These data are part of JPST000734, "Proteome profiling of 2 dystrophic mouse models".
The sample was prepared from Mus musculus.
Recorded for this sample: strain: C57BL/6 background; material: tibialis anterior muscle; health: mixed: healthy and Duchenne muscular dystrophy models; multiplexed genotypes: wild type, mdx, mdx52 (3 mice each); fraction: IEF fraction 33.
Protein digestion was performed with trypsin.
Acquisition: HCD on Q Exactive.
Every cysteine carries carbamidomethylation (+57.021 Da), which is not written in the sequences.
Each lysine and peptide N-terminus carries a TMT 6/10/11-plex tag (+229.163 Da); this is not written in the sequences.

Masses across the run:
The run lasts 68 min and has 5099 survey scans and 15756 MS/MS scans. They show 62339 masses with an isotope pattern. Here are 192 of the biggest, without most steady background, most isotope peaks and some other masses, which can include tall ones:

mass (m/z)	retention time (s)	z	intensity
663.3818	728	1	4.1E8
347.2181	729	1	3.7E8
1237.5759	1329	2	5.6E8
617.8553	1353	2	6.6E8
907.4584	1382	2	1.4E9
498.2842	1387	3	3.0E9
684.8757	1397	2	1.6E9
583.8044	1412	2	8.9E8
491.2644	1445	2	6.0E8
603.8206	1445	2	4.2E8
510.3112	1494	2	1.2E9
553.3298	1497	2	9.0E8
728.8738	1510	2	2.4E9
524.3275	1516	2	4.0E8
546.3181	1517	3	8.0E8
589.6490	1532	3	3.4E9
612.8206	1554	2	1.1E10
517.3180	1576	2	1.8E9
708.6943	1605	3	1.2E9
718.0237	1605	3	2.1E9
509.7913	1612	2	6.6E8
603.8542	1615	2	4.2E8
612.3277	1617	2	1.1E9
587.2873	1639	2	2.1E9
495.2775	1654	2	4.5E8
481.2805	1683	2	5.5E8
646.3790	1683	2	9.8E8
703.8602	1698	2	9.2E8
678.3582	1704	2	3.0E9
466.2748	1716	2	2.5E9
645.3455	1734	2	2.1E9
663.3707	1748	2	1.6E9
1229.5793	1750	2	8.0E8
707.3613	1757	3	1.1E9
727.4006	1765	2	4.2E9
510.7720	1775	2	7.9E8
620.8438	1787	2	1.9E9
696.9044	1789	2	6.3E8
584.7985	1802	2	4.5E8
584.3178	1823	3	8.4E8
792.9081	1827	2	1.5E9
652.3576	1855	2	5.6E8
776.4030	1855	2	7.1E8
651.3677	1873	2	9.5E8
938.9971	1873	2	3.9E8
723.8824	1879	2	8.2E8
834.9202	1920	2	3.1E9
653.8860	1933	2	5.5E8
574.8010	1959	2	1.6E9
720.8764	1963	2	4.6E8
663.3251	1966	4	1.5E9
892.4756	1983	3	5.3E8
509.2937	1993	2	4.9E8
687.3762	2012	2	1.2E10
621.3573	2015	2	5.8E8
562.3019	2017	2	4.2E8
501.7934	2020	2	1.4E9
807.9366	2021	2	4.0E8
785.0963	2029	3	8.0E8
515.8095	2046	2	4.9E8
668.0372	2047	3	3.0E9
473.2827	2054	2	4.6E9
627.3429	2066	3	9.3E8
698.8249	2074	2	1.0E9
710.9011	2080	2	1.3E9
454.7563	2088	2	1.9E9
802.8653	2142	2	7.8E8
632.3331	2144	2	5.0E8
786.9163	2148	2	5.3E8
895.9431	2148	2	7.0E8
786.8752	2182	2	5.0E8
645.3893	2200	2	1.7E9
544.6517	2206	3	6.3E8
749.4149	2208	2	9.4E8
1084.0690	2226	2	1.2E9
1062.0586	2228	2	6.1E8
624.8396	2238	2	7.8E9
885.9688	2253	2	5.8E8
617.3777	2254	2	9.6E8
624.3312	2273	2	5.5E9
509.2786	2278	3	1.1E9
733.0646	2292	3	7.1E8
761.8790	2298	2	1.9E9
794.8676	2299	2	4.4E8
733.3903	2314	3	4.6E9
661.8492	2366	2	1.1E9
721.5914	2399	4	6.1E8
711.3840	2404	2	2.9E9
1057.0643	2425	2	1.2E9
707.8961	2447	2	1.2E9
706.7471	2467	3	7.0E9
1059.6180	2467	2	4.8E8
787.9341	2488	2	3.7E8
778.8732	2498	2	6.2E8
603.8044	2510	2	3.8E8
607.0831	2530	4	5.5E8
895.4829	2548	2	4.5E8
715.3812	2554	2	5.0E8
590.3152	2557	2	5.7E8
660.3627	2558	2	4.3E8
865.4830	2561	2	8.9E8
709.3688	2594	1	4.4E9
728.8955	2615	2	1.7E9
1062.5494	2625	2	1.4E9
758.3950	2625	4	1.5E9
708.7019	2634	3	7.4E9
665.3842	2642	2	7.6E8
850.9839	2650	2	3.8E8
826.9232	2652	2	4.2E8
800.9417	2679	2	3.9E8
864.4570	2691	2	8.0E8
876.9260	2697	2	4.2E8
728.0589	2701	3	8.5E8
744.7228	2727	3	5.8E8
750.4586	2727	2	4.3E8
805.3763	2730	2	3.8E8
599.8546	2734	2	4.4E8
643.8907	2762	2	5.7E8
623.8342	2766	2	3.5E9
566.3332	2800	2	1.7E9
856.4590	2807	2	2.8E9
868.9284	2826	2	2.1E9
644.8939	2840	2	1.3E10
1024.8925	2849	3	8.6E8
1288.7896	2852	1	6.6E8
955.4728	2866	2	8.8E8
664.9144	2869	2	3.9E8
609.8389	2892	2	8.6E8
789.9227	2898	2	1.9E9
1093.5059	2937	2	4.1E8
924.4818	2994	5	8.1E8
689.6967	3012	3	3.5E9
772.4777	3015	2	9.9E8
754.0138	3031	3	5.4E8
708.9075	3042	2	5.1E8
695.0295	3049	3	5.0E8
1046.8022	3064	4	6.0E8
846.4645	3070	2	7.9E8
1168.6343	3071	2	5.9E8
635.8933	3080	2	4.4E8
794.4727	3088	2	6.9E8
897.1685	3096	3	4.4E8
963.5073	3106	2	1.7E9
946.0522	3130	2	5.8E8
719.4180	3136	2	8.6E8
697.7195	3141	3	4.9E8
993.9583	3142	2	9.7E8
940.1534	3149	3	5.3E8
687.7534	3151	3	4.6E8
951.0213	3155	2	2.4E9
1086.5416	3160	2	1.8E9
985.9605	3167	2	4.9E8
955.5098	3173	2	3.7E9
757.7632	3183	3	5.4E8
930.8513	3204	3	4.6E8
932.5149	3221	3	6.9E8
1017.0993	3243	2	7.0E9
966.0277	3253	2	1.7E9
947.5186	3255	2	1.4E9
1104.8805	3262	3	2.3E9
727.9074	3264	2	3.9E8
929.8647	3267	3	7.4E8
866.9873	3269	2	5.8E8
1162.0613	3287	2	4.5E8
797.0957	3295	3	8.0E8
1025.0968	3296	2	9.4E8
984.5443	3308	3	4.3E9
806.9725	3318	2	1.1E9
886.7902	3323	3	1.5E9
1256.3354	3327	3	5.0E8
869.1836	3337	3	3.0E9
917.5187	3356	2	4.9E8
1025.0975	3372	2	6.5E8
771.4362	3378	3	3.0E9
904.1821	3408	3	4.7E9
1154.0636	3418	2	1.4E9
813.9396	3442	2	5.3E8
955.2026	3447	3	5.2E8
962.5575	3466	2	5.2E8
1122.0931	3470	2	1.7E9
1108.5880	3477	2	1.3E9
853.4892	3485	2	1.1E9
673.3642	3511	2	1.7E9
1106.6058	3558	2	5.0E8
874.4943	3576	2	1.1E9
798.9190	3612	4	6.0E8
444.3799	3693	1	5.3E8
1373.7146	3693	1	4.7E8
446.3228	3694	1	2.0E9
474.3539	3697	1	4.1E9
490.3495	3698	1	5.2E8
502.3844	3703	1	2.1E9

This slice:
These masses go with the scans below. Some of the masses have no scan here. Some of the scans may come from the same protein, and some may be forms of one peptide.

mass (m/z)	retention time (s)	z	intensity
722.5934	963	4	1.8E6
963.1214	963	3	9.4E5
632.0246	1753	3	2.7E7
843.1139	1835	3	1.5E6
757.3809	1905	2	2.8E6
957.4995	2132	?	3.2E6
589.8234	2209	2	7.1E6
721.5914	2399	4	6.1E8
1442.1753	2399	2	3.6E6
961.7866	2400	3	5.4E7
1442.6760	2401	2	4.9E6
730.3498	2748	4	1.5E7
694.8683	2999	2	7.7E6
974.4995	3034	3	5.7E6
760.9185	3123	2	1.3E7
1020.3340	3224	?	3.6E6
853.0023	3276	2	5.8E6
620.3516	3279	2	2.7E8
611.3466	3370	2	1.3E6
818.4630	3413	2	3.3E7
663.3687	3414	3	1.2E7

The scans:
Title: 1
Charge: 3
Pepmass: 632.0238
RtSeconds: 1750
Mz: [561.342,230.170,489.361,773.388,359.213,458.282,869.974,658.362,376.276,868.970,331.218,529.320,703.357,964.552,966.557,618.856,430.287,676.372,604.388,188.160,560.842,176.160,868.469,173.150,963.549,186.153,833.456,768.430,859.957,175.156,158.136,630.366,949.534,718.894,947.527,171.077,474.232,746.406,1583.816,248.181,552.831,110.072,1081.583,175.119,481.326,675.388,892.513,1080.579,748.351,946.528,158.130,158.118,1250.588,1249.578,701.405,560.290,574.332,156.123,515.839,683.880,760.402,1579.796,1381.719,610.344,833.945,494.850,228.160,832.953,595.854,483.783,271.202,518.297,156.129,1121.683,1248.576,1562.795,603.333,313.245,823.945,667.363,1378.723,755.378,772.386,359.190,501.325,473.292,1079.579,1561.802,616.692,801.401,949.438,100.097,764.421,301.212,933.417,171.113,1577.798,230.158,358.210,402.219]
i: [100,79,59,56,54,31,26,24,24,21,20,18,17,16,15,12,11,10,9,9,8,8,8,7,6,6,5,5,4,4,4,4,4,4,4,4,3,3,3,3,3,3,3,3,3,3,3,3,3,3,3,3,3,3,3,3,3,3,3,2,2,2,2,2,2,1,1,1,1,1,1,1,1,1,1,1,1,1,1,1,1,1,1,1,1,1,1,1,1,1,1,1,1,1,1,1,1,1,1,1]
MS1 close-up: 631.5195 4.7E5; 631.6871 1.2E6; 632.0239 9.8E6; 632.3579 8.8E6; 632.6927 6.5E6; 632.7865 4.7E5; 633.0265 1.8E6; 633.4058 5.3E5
Marked peaks: 376.276 (y1); 489.361 (y2); 604.388 (y3); 481.326 (y4++); 1121.683 (y5); 561.342 (y5++); 618.856 (y6++); 718.894 (y8++); 768.430 (y9++); 359.213 (b1); 458.282 (b2); 529.320 (b3); 658.362 (b4); 773.388 (b5); 933.417 (b6); 703.357 (b8++); 552.831 (y5-NH3++); 610.344 (y6-NH3++); 755.378 (b5-H2O); 331.218 (a1); 430.287 (a2); 501.325 (a3); 630.366 (a4); 947.527 (p++); 171.113 (VA internal); 473.292 (KD internal); 518.297 (CK internal); 746.406 (CKDI internal); 748.351 (N(deam)CKD internal); 230.170 (tag ion)
ID: EVAEN(deam)CKDIK
Match confidence: very strong, 99%
Protein: Isocitrate dehydrogenase [NAD] subunit alpha, mitochondrial (Idh3a, Q9D6R2)

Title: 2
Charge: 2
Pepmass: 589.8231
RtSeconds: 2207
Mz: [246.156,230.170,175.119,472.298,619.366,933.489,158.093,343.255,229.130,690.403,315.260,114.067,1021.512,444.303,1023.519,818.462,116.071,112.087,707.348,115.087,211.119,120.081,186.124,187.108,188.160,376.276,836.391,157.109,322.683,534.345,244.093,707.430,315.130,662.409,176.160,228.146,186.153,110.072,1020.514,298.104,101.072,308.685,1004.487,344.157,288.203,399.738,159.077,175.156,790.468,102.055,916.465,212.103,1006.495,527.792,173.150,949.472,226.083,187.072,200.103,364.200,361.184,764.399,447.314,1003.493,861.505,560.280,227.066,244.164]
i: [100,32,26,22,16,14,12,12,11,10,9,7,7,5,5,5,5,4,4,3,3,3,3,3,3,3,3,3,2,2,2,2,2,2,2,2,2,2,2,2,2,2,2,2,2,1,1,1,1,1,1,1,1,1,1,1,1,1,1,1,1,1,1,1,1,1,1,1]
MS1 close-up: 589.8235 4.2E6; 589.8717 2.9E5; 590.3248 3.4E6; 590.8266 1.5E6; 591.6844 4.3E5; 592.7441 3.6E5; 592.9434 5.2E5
Marked peaks: 175.119 (y1); 246.156 (y2); 361.184 (y3); 560.280 (y5); 707.348 (y6); 836.391 (y7); 343.255 (b1); 472.298 (b2); 619.366 (b3); 690.403 (b4); 818.462 (b5); 933.489 (b6); 157.109 (y1-H2O); 158.093 (y1-NH3); 228.146 (y2-H2O); 229.130 (y2-NH3); 344.157 (y3-NH3); 916.465 (b6-NH3); 315.260 (a1); 444.303 (a2); 662.409 (a4); 790.468 (a5); 159.077 (DA-CO internal); 187.072 (DA internal); 200.103 (AQ internal); 244.093 (QD internal); 315.130 (AQD internal); 101.072 (immonium Q); 102.055 (immonium E); 112.087 (immonium R-NH3); 120.081 (immonium F); 230.170 (tag ion)
ID: LEFAQDAR
Match confidence: very strong, 99%
Protein: [F-actin]-monooxygenase MICAL1 (Mical1, Q8VDP3)

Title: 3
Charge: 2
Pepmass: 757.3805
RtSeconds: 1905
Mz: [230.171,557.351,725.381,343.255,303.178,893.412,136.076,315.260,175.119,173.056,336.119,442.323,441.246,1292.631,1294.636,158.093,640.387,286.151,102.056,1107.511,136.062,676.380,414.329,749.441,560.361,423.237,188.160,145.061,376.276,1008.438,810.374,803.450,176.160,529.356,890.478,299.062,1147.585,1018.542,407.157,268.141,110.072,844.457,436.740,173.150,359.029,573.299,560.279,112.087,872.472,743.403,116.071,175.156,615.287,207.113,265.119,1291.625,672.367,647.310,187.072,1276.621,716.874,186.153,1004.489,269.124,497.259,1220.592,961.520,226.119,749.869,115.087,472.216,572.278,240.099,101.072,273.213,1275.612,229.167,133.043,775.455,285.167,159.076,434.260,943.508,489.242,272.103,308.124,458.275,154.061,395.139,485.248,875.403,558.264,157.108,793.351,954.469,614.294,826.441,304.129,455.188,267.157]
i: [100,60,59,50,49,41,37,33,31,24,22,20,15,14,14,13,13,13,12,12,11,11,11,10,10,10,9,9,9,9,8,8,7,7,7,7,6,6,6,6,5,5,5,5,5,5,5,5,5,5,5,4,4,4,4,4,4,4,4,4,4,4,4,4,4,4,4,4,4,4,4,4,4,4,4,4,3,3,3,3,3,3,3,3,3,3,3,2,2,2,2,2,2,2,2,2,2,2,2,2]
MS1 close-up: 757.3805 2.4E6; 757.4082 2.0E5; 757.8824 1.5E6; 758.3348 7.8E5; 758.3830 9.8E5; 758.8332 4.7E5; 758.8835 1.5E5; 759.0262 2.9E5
Marked peaks: 175.119 (y1); 303.178 (y2); 489.242 (y4); 560.279 (y5); 647.310 (y6); 810.374 (y7); 343.255 (b1); 442.323 (b2); 557.351 (b3); 157.108 (y1-H2O); 158.093 (y1-NH3); 285.167 (y2-H2O); 286.151 (y2-NH3); 472.216 (y4-NH3); 793.351 (y7-NH3); 893.412 (y8-CH4SO); 1008.438 (y9-CH4SO); 1107.511 (y10-CH4SO); 640.387 (b4-CH4SO); 803.450 (b5-CH4SO); 890.478 (b6-CH4SO); 961.520 (b7-CH4SO); 1018.542 (b8-CH4SO); 1147.585 (b9-CH4SO); 315.260 (a1); 414.329 (a2); 529.356 (a3); 725.381 (p-CH4SO++); 101.072 (immonium Q); 102.056 (immonium E); 112.087 (immonium R-NH3); 136.076 (immonium Y); 230.171 (tag ion)
ID: LVDM(ox)YSAGEQR
Match confidence: very strong, 99%
Protein: Matrix remodeling-associated protein 8 (Mxra8, Q9DBV4)

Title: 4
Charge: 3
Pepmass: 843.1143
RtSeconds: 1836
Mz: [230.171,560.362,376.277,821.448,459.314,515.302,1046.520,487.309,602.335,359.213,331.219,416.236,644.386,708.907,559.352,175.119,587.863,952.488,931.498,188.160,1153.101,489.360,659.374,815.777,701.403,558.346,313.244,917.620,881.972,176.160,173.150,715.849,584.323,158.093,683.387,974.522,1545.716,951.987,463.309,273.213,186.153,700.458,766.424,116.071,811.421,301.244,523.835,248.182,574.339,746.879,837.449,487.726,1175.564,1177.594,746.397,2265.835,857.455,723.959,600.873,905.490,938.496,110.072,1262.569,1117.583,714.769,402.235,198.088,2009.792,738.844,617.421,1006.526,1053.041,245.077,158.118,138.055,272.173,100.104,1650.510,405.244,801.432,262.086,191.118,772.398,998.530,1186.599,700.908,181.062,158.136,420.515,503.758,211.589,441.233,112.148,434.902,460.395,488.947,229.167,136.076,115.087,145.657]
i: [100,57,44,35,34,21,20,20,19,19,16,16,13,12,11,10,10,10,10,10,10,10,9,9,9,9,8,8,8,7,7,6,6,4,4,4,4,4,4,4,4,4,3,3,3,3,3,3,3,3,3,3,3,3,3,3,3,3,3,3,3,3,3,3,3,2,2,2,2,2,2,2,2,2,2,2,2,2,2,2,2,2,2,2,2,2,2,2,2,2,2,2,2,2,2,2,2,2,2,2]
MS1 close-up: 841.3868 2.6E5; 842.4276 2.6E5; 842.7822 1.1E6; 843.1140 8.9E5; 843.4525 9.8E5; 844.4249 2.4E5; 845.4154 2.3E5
Marked peaks: 376.277 (y1); 463.309 (y2); 560.362 (y3); 917.620 (y4); 459.314 (y4++); 523.835 (y5++); 559.352 (y6++); 1006.526 (y14++); 359.213 (b1); 416.236 (b2); 515.302 (b3); 602.335 (b4); 701.403 (b5); 931.498 (b7); 1046.520 (b8); 1175.564 (b9); 272.173 (y3-NH3++); 974.522 (y14-CH4SO++); 584.323 (b4-H2O); 683.387 (b5-H2O); 1545.716 (b13-CH4SO); 331.219 (a1); 487.309 (a3); 574.339 (a4); 821.448 (p-CH4SO+++); 245.077 (ED internal); 558.346 (AEK internal); 230.171 (tag ion)
ID: EGVSVTEDESM(ox)AEKPSK as its M+1 isotope
Match confidence: very strong, 99%
Protein: tRNA pseudouridine synthase Pus10 (Pus10, Q9D3U0)

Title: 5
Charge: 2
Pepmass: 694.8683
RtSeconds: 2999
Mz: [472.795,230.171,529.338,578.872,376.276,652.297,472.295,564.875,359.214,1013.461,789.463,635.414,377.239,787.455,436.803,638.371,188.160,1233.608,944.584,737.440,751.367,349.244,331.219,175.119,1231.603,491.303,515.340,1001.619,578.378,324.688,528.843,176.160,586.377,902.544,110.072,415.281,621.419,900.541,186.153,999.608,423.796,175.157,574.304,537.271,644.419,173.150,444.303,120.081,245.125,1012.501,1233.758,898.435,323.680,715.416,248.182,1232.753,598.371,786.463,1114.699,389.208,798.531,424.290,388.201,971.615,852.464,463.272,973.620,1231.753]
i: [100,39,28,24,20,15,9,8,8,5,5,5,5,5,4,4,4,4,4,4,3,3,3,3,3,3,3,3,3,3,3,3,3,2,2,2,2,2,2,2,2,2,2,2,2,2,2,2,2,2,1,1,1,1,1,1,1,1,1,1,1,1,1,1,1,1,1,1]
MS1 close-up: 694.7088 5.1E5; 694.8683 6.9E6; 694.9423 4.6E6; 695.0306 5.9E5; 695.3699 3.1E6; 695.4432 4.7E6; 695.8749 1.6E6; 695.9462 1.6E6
Marked peaks: 376.276 (y1); 491.303 (y2); 638.371 (y3); 737.440 (y4); 852.464 (y5); 1012.501 (y6); 377.239 (b1); 537.271 (b2); 652.297 (b3); 751.367 (b4); 898.435 (b5); 1013.461 (b6); 349.244 (a1); 120.081 (immonium F); 230.171 (tag ion)
ID: FCDVFDK
Match confidence: very strong, 99%
Protein: Vacuolar protein sorting-associated protein 11 homolog (Vps11, Q91W86)

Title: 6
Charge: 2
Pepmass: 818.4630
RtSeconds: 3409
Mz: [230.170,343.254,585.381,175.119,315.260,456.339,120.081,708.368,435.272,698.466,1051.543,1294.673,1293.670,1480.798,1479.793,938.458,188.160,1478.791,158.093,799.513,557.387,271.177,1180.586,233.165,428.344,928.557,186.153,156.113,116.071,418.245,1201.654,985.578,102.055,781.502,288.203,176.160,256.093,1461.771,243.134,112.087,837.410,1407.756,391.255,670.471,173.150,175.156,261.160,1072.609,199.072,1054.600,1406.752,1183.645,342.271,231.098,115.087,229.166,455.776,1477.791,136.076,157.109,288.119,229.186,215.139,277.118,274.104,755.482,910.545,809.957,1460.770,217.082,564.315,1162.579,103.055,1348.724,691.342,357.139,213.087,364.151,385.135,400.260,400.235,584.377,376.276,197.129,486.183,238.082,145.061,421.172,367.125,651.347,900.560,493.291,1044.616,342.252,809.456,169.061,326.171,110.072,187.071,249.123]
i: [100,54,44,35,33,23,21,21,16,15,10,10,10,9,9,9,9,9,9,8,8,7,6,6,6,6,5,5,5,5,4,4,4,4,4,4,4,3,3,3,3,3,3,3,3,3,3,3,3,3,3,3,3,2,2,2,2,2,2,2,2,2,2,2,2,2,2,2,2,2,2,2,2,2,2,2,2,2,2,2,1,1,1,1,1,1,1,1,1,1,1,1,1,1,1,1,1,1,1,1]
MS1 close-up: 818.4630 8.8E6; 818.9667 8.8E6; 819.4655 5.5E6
Marked peaks: 175.119 (y1); 288.203 (y2); 435.272 (y3); 564.315 (y4); 651.347 (y5); 708.368 (y6); 837.410 (y7); 938.458 (y8); 1051.543 (y9); 1180.586 (y10); 1293.670 (y11); 343.254 (b1); 456.339 (b2); 585.381 (b3); 698.466 (b4); 799.513 (b5); 928.557 (b6); 985.578 (b7); 1072.609 (b8); 1201.654 (b9); 1348.724 (b10); 157.109 (y1-H2O); 158.093 (y1-NH3); 271.177 (y2-NH3); 418.245 (y3-NH3); 691.342 (y6-NH3); 1162.579 (y10-H2O); 781.502 (b5-H2O); 910.545 (b6-H2O); 1054.600 (b8-H2O); 1183.645 (b9-H2O); 315.260 (a1); 428.344 (a2); 557.387 (a3); 670.471 (a4); 900.560 (a6); 1044.616 (a8); 809.456 (p-H2O++); 145.061 (GS internal); 169.061 (EG-H2O internal); 187.071 (EG internal); 197.129 (IT-H2O internal); 199.072 (SE-H2O internal); 213.087 (TE-H2O internal); 215.139 (IT internal); 217.082 (SE internal); 231.098 (TE internal); 233.165 (FL-CO internal); 243.134 (LE internal); 249.123 (EF-CO internal); 256.093 (EGS-H2O internal); 261.160 (FL internal); 274.104 (EGS internal); 277.118 (EF internal); 288.119 (TEG internal); 364.151 (SEF internal); 421.172 (GSEF internal); 102.055 (immonium E); 112.087 (immonium R-NH3); 120.081 (immonium F); 230.170 (tag ion); 809.957 (p-H2O++ isotope); 1294.673 (y11 isotope)
ID: LLEITEGSEFLR
Match confidence: very strong, 99%
Protein: Iron-sulfur cluster assembly 2 homolog, mitochondrial (Isca2, Q9DCB8)

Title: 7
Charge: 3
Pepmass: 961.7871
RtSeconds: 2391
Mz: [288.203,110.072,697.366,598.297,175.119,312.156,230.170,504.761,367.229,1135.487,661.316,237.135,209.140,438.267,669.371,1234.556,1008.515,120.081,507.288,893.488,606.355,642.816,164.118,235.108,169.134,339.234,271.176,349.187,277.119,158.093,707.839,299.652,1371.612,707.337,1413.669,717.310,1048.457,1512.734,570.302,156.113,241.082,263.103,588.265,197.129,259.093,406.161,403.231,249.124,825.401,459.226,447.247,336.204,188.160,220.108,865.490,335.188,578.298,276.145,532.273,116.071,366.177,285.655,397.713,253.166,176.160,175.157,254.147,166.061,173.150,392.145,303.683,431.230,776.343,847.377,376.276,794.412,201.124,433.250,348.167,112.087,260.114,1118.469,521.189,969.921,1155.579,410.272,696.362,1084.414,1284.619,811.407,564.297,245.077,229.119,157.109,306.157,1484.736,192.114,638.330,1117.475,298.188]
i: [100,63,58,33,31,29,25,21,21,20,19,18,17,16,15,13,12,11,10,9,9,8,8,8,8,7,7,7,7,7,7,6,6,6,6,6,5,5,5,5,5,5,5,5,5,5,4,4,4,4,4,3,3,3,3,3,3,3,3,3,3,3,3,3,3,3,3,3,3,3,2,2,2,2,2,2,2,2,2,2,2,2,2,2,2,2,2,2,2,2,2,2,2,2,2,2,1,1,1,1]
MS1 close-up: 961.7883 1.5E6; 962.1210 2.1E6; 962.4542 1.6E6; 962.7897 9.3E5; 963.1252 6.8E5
Marked peaks: 175.119 (y1); 288.203 (y2); 403.231 (y3); 532.273 (y4); 661.316 (y5); 776.343 (y6); 847.377 (y7); 1048.457 (y9); 1135.487 (y10); 1234.556 (y11); 1371.612 (y12); 367.229 (b1); 438.267 (b2); 598.297 (b3); 299.652 (b3++); 697.366 (b4); 349.187 (b4++); 794.412 (b5); 397.713 (b5++); 893.488 (b6); 447.247 (b6++); 1008.515 (b7); 504.761 (b7++); 1155.579 (b8); 578.298 (b8++); 1284.619 (b9); 642.816 (b9++); 1413.669 (b10); 707.337 (b10++); 1512.734 (b11); 825.401 (b12++); 157.109 (y1-H2O); 158.093 (y1-NH3); 271.176 (y2-NH3); 1117.475 (y10-H2O); 1118.469 (y10-NH3); 339.234 (a1); 410.272 (a2); 570.302 (a3); 669.371 (a4); 865.490 (a6); 1484.736 (a11); 169.134 (VP-CO internal); 197.129 (VP internal); 201.124 (EV-CO internal); 209.140 (VH-CO internal); 229.119 (EV internal); 235.108 (DF-CO internal); 237.135 (VH internal); 241.082 (EE-H2O internal); 245.077 (DE internal); 249.124 (FE-CO internal); 259.093 (EE internal); 263.103 (DF internal); 277.119 (FE internal); 312.156 (PVD internal); 336.204 (VHV internal); 348.167 (EVH-H2O internal); 366.177 (EVH internal); 392.145 (DFE internal); 406.161 (FEE internal); 459.226 (PVDF internal); 521.189 (DFEE internal); 588.265 (PVDFE internal); 717.310 (PVDFEE internal); 110.072 (immonium H); 112.087 (immonium R-NH3); 120.081 (immonium F); 230.170 (tag ion); 707.839 (b10++ isotope)
ID: HACVPVDFEEVHVSSNADEEDIR
Match confidence: very strong, 99%
Protein: Isocitrate dehydrogenase [NAD] subunit gamma 1, mitochondrial (Idh3g, P70404)

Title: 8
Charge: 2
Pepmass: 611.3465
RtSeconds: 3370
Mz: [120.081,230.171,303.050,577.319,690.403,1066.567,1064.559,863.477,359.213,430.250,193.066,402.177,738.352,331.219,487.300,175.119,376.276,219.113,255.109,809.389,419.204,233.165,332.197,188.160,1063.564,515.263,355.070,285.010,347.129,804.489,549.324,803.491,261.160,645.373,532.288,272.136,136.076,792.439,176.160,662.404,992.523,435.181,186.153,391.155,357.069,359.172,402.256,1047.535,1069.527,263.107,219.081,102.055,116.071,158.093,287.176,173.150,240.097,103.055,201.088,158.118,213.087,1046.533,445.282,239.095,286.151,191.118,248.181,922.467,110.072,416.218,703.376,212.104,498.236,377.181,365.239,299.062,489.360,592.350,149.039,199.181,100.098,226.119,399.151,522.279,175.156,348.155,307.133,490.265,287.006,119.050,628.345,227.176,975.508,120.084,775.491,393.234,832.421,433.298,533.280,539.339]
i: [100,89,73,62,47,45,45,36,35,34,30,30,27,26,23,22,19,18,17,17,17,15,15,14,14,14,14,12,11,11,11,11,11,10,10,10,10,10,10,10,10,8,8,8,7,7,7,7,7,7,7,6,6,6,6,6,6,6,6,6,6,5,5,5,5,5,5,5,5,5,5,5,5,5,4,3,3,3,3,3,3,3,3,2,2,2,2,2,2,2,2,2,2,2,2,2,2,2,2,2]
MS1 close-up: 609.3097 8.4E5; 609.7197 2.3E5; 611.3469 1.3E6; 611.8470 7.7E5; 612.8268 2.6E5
Marked peaks: 175.119 (y1); 272.136 (y2); 419.204 (y3); 532.288 (y4); 645.373 (y5); 792.439 (y6); 863.477 (y7); 359.213 (b1); 430.250 (b2); 577.319 (b3); 690.403 (b4); 803.491 (b5); 158.093 (y1-NH3); 255.109 (y2-NH3); 402.177 (y3-NH3); 515.263 (y4-NH3); 628.345 (y5-NH3); 331.219 (a1); 402.256 (a2); 549.324 (a3); 662.404 (a4); 775.491 (a5); 332.197 (AFL internal); 445.282 (AFLL internal); 102.055 (immonium E); 120.081 (immonium F); 230.171 (tag ion); 804.489 (b5 isotope)
ID: EAFLLFD(-h2o)R
Match confidence: strong, 90%
Protein: Myosin light chain 1/3, skeletal muscle isoform (Myl1, P05977) (or a close relative)

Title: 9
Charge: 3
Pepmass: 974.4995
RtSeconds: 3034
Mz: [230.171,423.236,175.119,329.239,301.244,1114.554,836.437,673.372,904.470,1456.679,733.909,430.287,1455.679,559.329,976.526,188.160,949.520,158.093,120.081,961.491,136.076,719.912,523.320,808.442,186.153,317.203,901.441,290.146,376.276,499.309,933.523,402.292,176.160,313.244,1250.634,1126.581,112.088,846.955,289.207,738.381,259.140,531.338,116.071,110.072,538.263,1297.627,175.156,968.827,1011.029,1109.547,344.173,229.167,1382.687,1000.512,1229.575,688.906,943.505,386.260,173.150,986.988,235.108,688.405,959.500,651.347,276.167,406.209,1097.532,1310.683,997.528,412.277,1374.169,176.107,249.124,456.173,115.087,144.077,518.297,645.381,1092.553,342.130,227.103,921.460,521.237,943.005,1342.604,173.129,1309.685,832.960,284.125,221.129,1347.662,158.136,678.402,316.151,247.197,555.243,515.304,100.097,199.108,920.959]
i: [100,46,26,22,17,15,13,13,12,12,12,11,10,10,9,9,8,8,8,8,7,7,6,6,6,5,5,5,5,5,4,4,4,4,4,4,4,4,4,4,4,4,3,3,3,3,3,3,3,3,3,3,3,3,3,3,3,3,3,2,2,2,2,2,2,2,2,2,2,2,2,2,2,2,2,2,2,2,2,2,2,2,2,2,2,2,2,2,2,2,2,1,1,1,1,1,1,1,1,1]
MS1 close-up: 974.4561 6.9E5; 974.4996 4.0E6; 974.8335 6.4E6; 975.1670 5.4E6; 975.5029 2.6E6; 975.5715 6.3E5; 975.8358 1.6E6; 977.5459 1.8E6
Marked peaks: 175.119 (y1); 276.167 (y2); 423.236 (y3); 538.263 (y4); 651.347 (y5); 738.381 (y6); 901.441 (y7); 1000.512 (y8); 1114.554 (y9); 1229.575 (y10); 1455.679 (y12); 986.988 (y14++); 329.239 (b1); 430.287 (b2); 559.329 (b3); 673.372 (b4); 836.437 (b5); 949.520 (b6); 1109.547 (b7); 733.909 (b8++); 846.955 (b10++); 904.470 (b11++); 961.491 (b12++); 1011.029 (b13++); 1092.553 (b14++); 158.093 (y1-NH3); 259.140 (y2-NH3); 406.209 (y3-NH3); 521.237 (y4-NH3); 1097.532 (y9-NH3); 412.277 (b2-H2O); 301.244 (a1); 402.292 (a2); 531.338 (a3); 645.381 (a4); 808.442 (a5); 968.827 (p-NH3+++); 199.108 (PE-CO internal); 221.129 (FT-CO internal); 227.103 (PE internal); 249.124 (FT internal); 316.151 (SID internal); 342.130 (PED internal); 456.173 (PEDN internal); 518.297 (CK internal); 555.243 (PEDNV internal); 112.088 (immonium R-NH3); 120.081 (immonium F); 136.076 (immonium Y); 230.171 (tag ion); 1456.679 (y12 isotope)
ID: VTENYLCKPEDNVYSIDFTR
Match confidence: very strong, 99%
Protein: Protein unc-119 homolog B (Unc119b, Q8C4B4)

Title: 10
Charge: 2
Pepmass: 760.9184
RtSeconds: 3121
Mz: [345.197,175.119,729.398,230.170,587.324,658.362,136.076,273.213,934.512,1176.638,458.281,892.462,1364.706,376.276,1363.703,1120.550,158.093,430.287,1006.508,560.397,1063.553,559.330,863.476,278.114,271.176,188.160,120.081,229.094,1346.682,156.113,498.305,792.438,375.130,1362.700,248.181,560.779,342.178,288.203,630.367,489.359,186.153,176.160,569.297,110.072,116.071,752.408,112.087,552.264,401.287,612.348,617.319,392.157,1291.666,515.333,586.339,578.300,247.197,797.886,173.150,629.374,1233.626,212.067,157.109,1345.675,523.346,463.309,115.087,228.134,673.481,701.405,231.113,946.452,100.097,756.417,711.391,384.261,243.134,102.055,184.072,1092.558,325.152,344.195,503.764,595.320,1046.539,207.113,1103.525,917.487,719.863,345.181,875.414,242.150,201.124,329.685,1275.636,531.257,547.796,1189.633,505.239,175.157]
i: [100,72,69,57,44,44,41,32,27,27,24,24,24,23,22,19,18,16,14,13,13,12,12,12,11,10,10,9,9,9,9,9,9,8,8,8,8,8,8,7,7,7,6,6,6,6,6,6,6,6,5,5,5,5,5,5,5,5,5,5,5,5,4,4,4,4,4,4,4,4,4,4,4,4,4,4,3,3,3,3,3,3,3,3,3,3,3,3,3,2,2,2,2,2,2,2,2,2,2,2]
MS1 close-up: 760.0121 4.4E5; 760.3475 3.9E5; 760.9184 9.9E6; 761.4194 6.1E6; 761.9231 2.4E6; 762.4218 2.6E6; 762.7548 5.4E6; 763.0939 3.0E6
Marked peaks: 175.119 (y1); 288.203 (y2); 401.287 (y3); 515.333 (y4); 629.374 (y5); 792.438 (y6); 863.476 (y7); 934.512 (y8); 1063.553 (y9); 1176.638 (y10); 345.197 (b1); 458.281 (b2); 587.324 (b3); 658.362 (b4); 729.398 (b5); 892.462 (b6); 1006.508 (b7); 1120.550 (b8); 1233.626 (b9); 157.109 (y1-H2O); 158.093 (y1-NH3); 271.176 (y2-NH3); 384.261 (y3-NH3); 498.305 (y4-NH3); 612.348 (y5-NH3); 917.487 (y8-NH3); 711.391 (b5-H2O); 1103.525 (b8-NH3); 430.287 (a2); 559.330 (a3); 630.367 (a4); 701.405 (a5); 1092.558 (a8); 752.408 (p-NH3++); 228.134 (NL internal); 229.094 (NN internal); 243.134 (LE internal); 278.114 (YN internal); 342.178 (NNL internal); 392.157 (YNN internal); 505.239 (YNNL internal); 102.055 (immonium E); 112.087 (immonium R-NH3); 136.076 (immonium Y); 230.170 (tag ion)
ID: DLEAAYNNLLR
Match confidence: very strong, 99%
Protein: Myocilin (Myoc, O70624)

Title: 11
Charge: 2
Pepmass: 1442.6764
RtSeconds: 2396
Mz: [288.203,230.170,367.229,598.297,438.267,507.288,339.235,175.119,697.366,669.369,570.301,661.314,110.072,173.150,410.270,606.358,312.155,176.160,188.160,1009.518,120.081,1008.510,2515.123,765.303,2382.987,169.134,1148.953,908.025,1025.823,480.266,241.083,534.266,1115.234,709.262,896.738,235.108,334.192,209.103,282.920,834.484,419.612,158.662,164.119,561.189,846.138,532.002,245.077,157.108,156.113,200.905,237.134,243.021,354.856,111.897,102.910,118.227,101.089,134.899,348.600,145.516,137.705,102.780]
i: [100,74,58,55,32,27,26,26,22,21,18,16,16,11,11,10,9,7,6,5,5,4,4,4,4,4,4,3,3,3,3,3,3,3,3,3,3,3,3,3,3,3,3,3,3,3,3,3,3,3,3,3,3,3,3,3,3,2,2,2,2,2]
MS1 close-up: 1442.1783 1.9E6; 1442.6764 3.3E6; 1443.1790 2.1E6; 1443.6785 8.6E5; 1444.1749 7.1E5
Marked peaks: 175.119 (y1); 288.203 (y2); 661.314 (y5); 367.229 (b1); 438.267 (b2); 598.297 (b3); 697.366 (b4); 1008.510 (b7); 157.108 (y1-H2O); 339.235 (a1); 410.270 (a2); 570.301 (a3); 669.369 (a4); 237.134 (VH internal); 245.077 (DE internal); 312.155 (PVD internal); 110.072 (immonium H); 120.081 (immonium F); 230.170 (tag ion); 1009.518 (b7 isotope)
ID: HACVPVDFEEVHVSSNADEEDIR as its M+1 isotope
Match confidence: strong, 85%
Protein: Isocitrate dehydrogenase [NAD] subunit gamma 1, mitochondrial (Idh3g, P70404)

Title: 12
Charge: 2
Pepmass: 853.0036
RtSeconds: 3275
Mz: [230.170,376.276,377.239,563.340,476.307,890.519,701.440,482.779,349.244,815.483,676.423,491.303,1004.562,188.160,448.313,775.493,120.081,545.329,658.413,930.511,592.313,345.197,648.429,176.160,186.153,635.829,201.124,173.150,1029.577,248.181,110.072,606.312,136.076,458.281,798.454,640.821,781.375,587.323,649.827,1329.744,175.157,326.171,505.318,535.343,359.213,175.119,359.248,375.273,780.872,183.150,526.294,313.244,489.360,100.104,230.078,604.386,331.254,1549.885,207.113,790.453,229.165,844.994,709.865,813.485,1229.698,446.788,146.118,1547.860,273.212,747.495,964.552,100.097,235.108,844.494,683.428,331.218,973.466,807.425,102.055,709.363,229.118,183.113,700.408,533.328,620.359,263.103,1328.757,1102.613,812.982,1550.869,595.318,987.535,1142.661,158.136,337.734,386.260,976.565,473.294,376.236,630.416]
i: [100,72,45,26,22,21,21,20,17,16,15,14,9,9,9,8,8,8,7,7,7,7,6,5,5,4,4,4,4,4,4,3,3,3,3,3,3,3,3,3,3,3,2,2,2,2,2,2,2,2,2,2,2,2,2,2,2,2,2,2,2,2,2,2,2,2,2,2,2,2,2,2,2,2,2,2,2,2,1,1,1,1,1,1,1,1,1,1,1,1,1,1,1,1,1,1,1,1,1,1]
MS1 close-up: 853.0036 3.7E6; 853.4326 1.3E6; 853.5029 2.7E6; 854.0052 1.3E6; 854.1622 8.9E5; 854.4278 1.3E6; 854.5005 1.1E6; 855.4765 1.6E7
Marked peaks: 376.276 (y1); 491.303 (y2); 604.386 (y3); 701.440 (y4); 815.483 (y5); 930.511 (y6); 1029.577 (y7); 1142.661 (y8); 1229.698 (y9); 1328.757 (y10); 377.239 (b1); 476.307 (b2); 563.340 (b3); 676.423 (b4); 775.493 (b5); 890.519 (b6); 1004.562 (b7); 359.248 (y1-NH3); 473.294 (y2-H2O); 683.428 (y4-H2O); 798.454 (y5-NH3); 545.329 (b3-H2O); 658.413 (b4-H2O); 987.535 (b7-NH3); 349.244 (a1); 448.313 (a2); 535.343 (a3); 648.429 (a4); 747.495 (a5); 976.565 (a7); 844.494 (p-NH3++); 183.113 (SL-H2O internal); 201.124 (SL internal); 229.118 (ID internal); 230.078 (DN internal); 326.171 (PID internal); 120.081 (immonium F); 230.170 (tag ion); 844.994 (p-NH3++ isotope)
ID: FVSLVDNPIDK
Match confidence: very strong, 99%
Protein: Leucine-rich repeat-containing protein 2 (Lrrc2, Q8VDB8)

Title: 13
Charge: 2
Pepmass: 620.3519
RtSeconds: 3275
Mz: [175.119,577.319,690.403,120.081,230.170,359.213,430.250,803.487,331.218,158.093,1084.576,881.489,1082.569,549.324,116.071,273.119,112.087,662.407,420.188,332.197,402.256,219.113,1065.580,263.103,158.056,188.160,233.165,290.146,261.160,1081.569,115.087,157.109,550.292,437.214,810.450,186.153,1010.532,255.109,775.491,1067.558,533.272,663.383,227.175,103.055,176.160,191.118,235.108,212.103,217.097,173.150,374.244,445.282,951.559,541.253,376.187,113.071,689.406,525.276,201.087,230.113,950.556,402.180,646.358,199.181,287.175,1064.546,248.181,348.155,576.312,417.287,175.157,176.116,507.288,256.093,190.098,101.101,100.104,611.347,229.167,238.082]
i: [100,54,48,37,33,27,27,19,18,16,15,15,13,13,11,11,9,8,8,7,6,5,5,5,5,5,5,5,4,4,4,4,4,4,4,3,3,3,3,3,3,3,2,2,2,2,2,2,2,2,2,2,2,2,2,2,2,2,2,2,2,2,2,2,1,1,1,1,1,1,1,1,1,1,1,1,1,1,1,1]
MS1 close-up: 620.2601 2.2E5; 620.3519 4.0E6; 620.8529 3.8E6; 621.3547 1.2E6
Relative to scan 8, this peptide measures about 18.01 Da heavier. Shared peaks include scan 8's b1, b2, b3, b4, b5 and y1. Moved by the same mass: that scan's y2 to 290.146, y3 to 437.214, y5 to 663.383, y6 to 810.450, y7 to 881.489.
Marked peaks: 175.119 (y1); 290.146 (y2); 437.214 (y3); 663.383 (y5); 332.197 (y5++); 810.450 (y6); 881.489 (y7); 359.213 (b1); 430.250 (b2); 577.319 (b3); 690.403 (b4); 803.487 (b5); 950.556 (b6); 1065.580 (b7); 157.109 (y1-H2O); 158.093 (y1-NH3); 273.119 (y2-NH3); 420.188 (y3-NH3); 533.272 (y4-NH3); 646.358 (y5-NH3); 331.218 (a1); 402.256 (a2); 549.324 (a3); 662.407 (a4); 775.491 (a5); 611.347 (p-H2O++); 191.118 (AF-CO internal); 199.181 (LL-CO internal); 219.113 (AF internal); 227.175 (LL internal); 233.165 (FL-CO internal); 235.108 (FD-CO internal); 261.160 (FL internal); 263.103 (FD internal); 374.244 (FLL internal); 376.187 (LFD internal); 445.282 (AFLL internal); 112.087 (immonium R-NH3); 120.081 (immonium F); 230.170 (tag ion)
ID: EAFLLFDR
Match confidence: very strong, 99%
Protein: Myosin light chain 1/3, skeletal muscle isoform (Myl1, P05977) (or a close relative)

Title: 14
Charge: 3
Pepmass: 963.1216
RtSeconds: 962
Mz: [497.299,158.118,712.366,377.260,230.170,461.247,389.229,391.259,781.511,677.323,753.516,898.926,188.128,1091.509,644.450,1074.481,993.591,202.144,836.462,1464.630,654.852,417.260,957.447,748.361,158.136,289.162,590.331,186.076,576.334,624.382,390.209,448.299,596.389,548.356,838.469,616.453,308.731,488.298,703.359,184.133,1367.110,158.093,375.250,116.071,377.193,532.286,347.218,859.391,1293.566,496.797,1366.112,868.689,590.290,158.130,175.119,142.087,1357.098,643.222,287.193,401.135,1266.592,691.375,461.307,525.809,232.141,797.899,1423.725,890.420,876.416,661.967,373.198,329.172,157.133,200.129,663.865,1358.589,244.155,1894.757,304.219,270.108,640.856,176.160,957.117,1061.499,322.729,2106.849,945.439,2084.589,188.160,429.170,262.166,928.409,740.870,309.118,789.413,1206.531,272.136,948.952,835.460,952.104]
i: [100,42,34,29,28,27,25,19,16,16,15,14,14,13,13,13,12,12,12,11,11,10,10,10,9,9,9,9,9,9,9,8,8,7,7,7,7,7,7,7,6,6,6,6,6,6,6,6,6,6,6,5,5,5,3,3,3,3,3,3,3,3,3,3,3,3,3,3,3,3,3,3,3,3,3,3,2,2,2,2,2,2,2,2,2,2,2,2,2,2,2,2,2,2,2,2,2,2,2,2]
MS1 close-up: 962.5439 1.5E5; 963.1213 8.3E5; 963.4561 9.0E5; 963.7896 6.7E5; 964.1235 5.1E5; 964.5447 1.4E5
Marked peaks: 175.119 (y1); 232.141 (y2); 289.162 (y3); 390.209 (y4); 461.247 (y5); 590.290 (y6); 677.323 (y7); 748.361 (y8); 876.416 (y9); 1091.509 (y11); 1206.531 (y12); 1293.566 (y13); 1464.630 (y15); 1894.757 (y19); 2106.849 (y21); 287.193 (b1); 644.450 (b2); 322.729 (b2++); 781.511 (b3); 391.259 (b3++); 993.591 (b5); 497.299 (b5++); 525.809 (b6++); 590.331 (b7++); 654.852 (b8++); 1423.725 (b9); 712.366 (b9++); 740.870 (b10++); 797.899 (b11++); 898.926 (b13++); 158.093 (y1-NH3); 272.136 (y3-NH3); 859.391 (y9-NH3); 945.439 (y10-H2O); 1074.481 (y11-NH3); 488.298 (b5-H2O++); 703.359 (b9-H2O++); 890.420 (b13-NH3++); 1061.499 (b16-H2O++); 616.453 (a2); 753.516 (a3); 957.117 (p-H2O+++); 957.447 (p-NH3+++); 270.108 (PDG internal); 643.222 (PDGEED internal); 230.170 (tag ion)
ID: GKHPDGEEDGNSDQSQASEATGGR
Match confidence: very strong, 99%
Protein: Melanoma-associated antigen D1 (Maged2, Q9ER67)

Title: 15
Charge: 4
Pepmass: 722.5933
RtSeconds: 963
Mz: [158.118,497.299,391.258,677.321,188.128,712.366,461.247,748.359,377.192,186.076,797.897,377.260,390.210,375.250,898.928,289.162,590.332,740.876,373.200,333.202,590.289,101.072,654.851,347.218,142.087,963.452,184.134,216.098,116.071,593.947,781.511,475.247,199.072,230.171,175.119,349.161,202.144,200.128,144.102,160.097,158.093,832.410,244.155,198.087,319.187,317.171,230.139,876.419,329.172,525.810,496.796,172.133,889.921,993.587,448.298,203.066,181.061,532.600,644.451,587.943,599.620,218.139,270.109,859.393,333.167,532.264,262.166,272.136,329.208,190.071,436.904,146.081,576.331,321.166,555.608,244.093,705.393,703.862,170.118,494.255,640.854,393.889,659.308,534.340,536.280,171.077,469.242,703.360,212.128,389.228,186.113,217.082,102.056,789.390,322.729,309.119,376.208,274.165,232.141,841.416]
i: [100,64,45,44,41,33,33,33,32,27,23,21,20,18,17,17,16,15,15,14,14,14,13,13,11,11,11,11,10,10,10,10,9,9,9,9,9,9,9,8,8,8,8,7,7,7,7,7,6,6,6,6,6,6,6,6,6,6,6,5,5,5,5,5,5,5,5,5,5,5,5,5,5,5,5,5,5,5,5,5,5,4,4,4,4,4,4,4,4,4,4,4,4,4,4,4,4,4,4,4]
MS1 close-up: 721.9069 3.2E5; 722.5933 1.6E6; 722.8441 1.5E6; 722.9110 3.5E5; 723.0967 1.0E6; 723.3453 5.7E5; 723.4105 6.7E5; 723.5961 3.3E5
Same neutral mass as scan 14, at another charge and at about the same time. The peaks in common include that scan's y2, y3, y4, y5, y6, y7, y8 and y9.
Marked peaks: 175.119 (y1); 232.141 (y2); 289.162 (y3); 390.210 (y4); 461.247 (y5); 590.289 (y6); 677.321 (y7); 748.359 (y8); 876.419 (y9); 963.452 (y10); 644.451 (b2); 322.729 (b2++); 781.511 (b3); 391.258 (b3++); 993.587 (b5); 497.299 (b5++); 525.810 (b6++); 590.332 (b7++); 393.889 (b7+++); 654.851 (b8++); 436.904 (b8+++); 712.366 (b9++); 475.247 (b9+++); 740.876 (b10++); 494.255 (b10+++); 797.897 (b11++); 532.264 (b11+++); 841.416 (b12++); 898.928 (b13++); 599.620 (b13+++); 158.093 (y1-NH3); 272.136 (y3-NH3); 659.308 (y7-H2O); 859.393 (y9-NH3); 703.360 (b9-H2O++); 789.390 (b11-NH3++); 832.410 (b12-H2O++); 889.921 (b13-H2O++); 198.087 (QS-H2O internal); 199.072 (SE-H2O internal); 203.066 (SD internal); 216.098 (QS internal); 217.082 (SE internal); 244.093 (DQ internal); 270.109 (PDG internal); 101.072 (immonium Q); 102.056 (immonium E); 230.171 (tag ion); 532.600 (b11+++ isotope); 703.862 (b9-H2O++ isotope)
ID: GKHPDGEEDGNSDQSQASEATGGR
Match confidence: very strong, 99%
Protein: Melanoma-associated antigen D1 (Maged2, Q9ER67)

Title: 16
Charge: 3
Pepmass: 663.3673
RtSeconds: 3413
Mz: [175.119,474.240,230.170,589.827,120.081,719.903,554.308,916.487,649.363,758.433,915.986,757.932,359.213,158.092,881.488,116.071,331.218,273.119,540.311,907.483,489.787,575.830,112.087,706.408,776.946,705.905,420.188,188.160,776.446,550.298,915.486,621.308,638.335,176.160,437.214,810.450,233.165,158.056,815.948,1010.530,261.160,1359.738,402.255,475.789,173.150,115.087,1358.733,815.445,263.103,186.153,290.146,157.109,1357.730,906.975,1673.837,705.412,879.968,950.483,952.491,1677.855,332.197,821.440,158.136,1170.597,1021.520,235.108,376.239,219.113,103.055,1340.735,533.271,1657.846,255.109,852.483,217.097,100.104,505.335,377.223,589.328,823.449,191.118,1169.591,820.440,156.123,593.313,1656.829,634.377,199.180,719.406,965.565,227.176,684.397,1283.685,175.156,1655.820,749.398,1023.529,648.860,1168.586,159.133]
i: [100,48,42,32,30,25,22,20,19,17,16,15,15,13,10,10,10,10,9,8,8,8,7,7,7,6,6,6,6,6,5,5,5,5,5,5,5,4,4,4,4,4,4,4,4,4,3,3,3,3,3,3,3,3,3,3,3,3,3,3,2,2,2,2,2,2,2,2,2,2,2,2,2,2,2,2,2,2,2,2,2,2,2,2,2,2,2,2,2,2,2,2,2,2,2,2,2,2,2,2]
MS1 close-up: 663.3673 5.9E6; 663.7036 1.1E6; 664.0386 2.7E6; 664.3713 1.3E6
Compared with scan 13, the neutral mass is about 748.39 Da heavier. The peaks in common include that scan's b1, y1, y2, y3, y5++, y6 and y7.
Marked peaks: 175.119 (y1); 290.146 (y2); 437.214 (y3); 219.113 (y3++); 550.298 (y4); 332.197 (y5++); 810.450 (y6); 881.488 (y7); 1010.530 (y8); 684.397 (y9++); 757.932 (y10++); 815.445 (y11++); 359.213 (b1); 474.240 (b2); 621.308 (b3); 489.787 (b4++); 554.308 (b5++); 589.827 (b6++); 719.903 (b8++); 776.446 (b9++); 157.109 (y1-H2O); 158.092 (y1-NH3); 273.119 (y2-NH3); 420.188 (y3-NH3); 533.271 (y4-NH3); 331.218 (a1); 593.313 (a3); 199.180 (LL-CO internal); 227.176 (LL internal); 233.165 (FL-CO internal); 235.108 (DF-CO internal); 261.160 (FL internal); 263.103 (DF internal); 505.335 (FK internal); 634.377 (FKE internal); 705.412 (FKEA internal); 749.398 (DFKE internal); 112.087 (immonium R-NH3); 120.081 (immonium F); 230.170 (tag ion); 758.433 (y10++ isotope); 776.946 (b9++ isotope); 815.948 (y11++ isotope)
ID: EDFKEAFLLFDR
Match confidence: very strong, 99%
Protein: Myosin light chain 1/3, skeletal muscle isoform (Myl1, P05977)

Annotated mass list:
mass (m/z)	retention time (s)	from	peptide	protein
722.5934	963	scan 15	GKHPDGEEDGNSDQSQASEATGGR	Maged2
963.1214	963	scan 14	GKHPDGEEDGNSDQSQASEATGGR	Maged2
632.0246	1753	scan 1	EVAEN(deam)CKDIK	Idh3a
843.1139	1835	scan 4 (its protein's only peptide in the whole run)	EGVSVTEDESM(ox)AEKPSK as its M+1 isotope	Pus10 (rests on one peptide)
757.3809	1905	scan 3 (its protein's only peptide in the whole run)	LVDM(ox)YSAGEQR	Mxra8 (rests on one peptide)
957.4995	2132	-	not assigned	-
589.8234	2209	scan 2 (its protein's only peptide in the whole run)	LEFAQDAR	Mical1 (rests on one peptide)
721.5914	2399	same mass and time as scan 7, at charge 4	HACVPVDFEEVHVSSNADEEDIR	Idh3g
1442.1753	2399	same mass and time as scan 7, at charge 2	HACVPVDFEEVHVSSNADEEDIR	Idh3g
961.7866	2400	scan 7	HACVPVDFEEVHVSSNADEEDIR	Idh3g
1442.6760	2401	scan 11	HACVPVDFEEVHVSSNADEEDIR as its M+1 isotope	Idh3g
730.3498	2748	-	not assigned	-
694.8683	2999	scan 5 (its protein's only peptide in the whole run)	FCDVFDK	Vps11 (rests on one peptide)
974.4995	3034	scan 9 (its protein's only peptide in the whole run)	VTENYLCKPEDNVYSIDFTR	Unc119b (rests on one peptide)
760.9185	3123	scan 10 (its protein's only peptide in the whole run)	DLEAAYNNLLR	Myoc (rests on one peptide)
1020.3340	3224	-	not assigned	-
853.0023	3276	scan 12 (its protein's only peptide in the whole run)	FVSLVDNPIDK	Lrrc2 (rests on one peptide)
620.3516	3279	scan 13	EAFLLFDR	Myl1 (or a close relative)
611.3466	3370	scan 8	EAFLLFD(-h2o)R	Myl1 (or a close relative)
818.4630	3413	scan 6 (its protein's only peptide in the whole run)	LLEITEGSEFLR	Isca2 (rests on one peptide)
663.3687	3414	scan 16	EDFKEAFLLFDR	Myl1

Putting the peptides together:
- Scans 8, 13 and 16: 2 peptides of Myosin light chain 1/3, skeletal muscle isoform (Myl1, P05977). These scans cover residues 47-58 of its 188 residues. 1 of the peptides could also come from a close relative.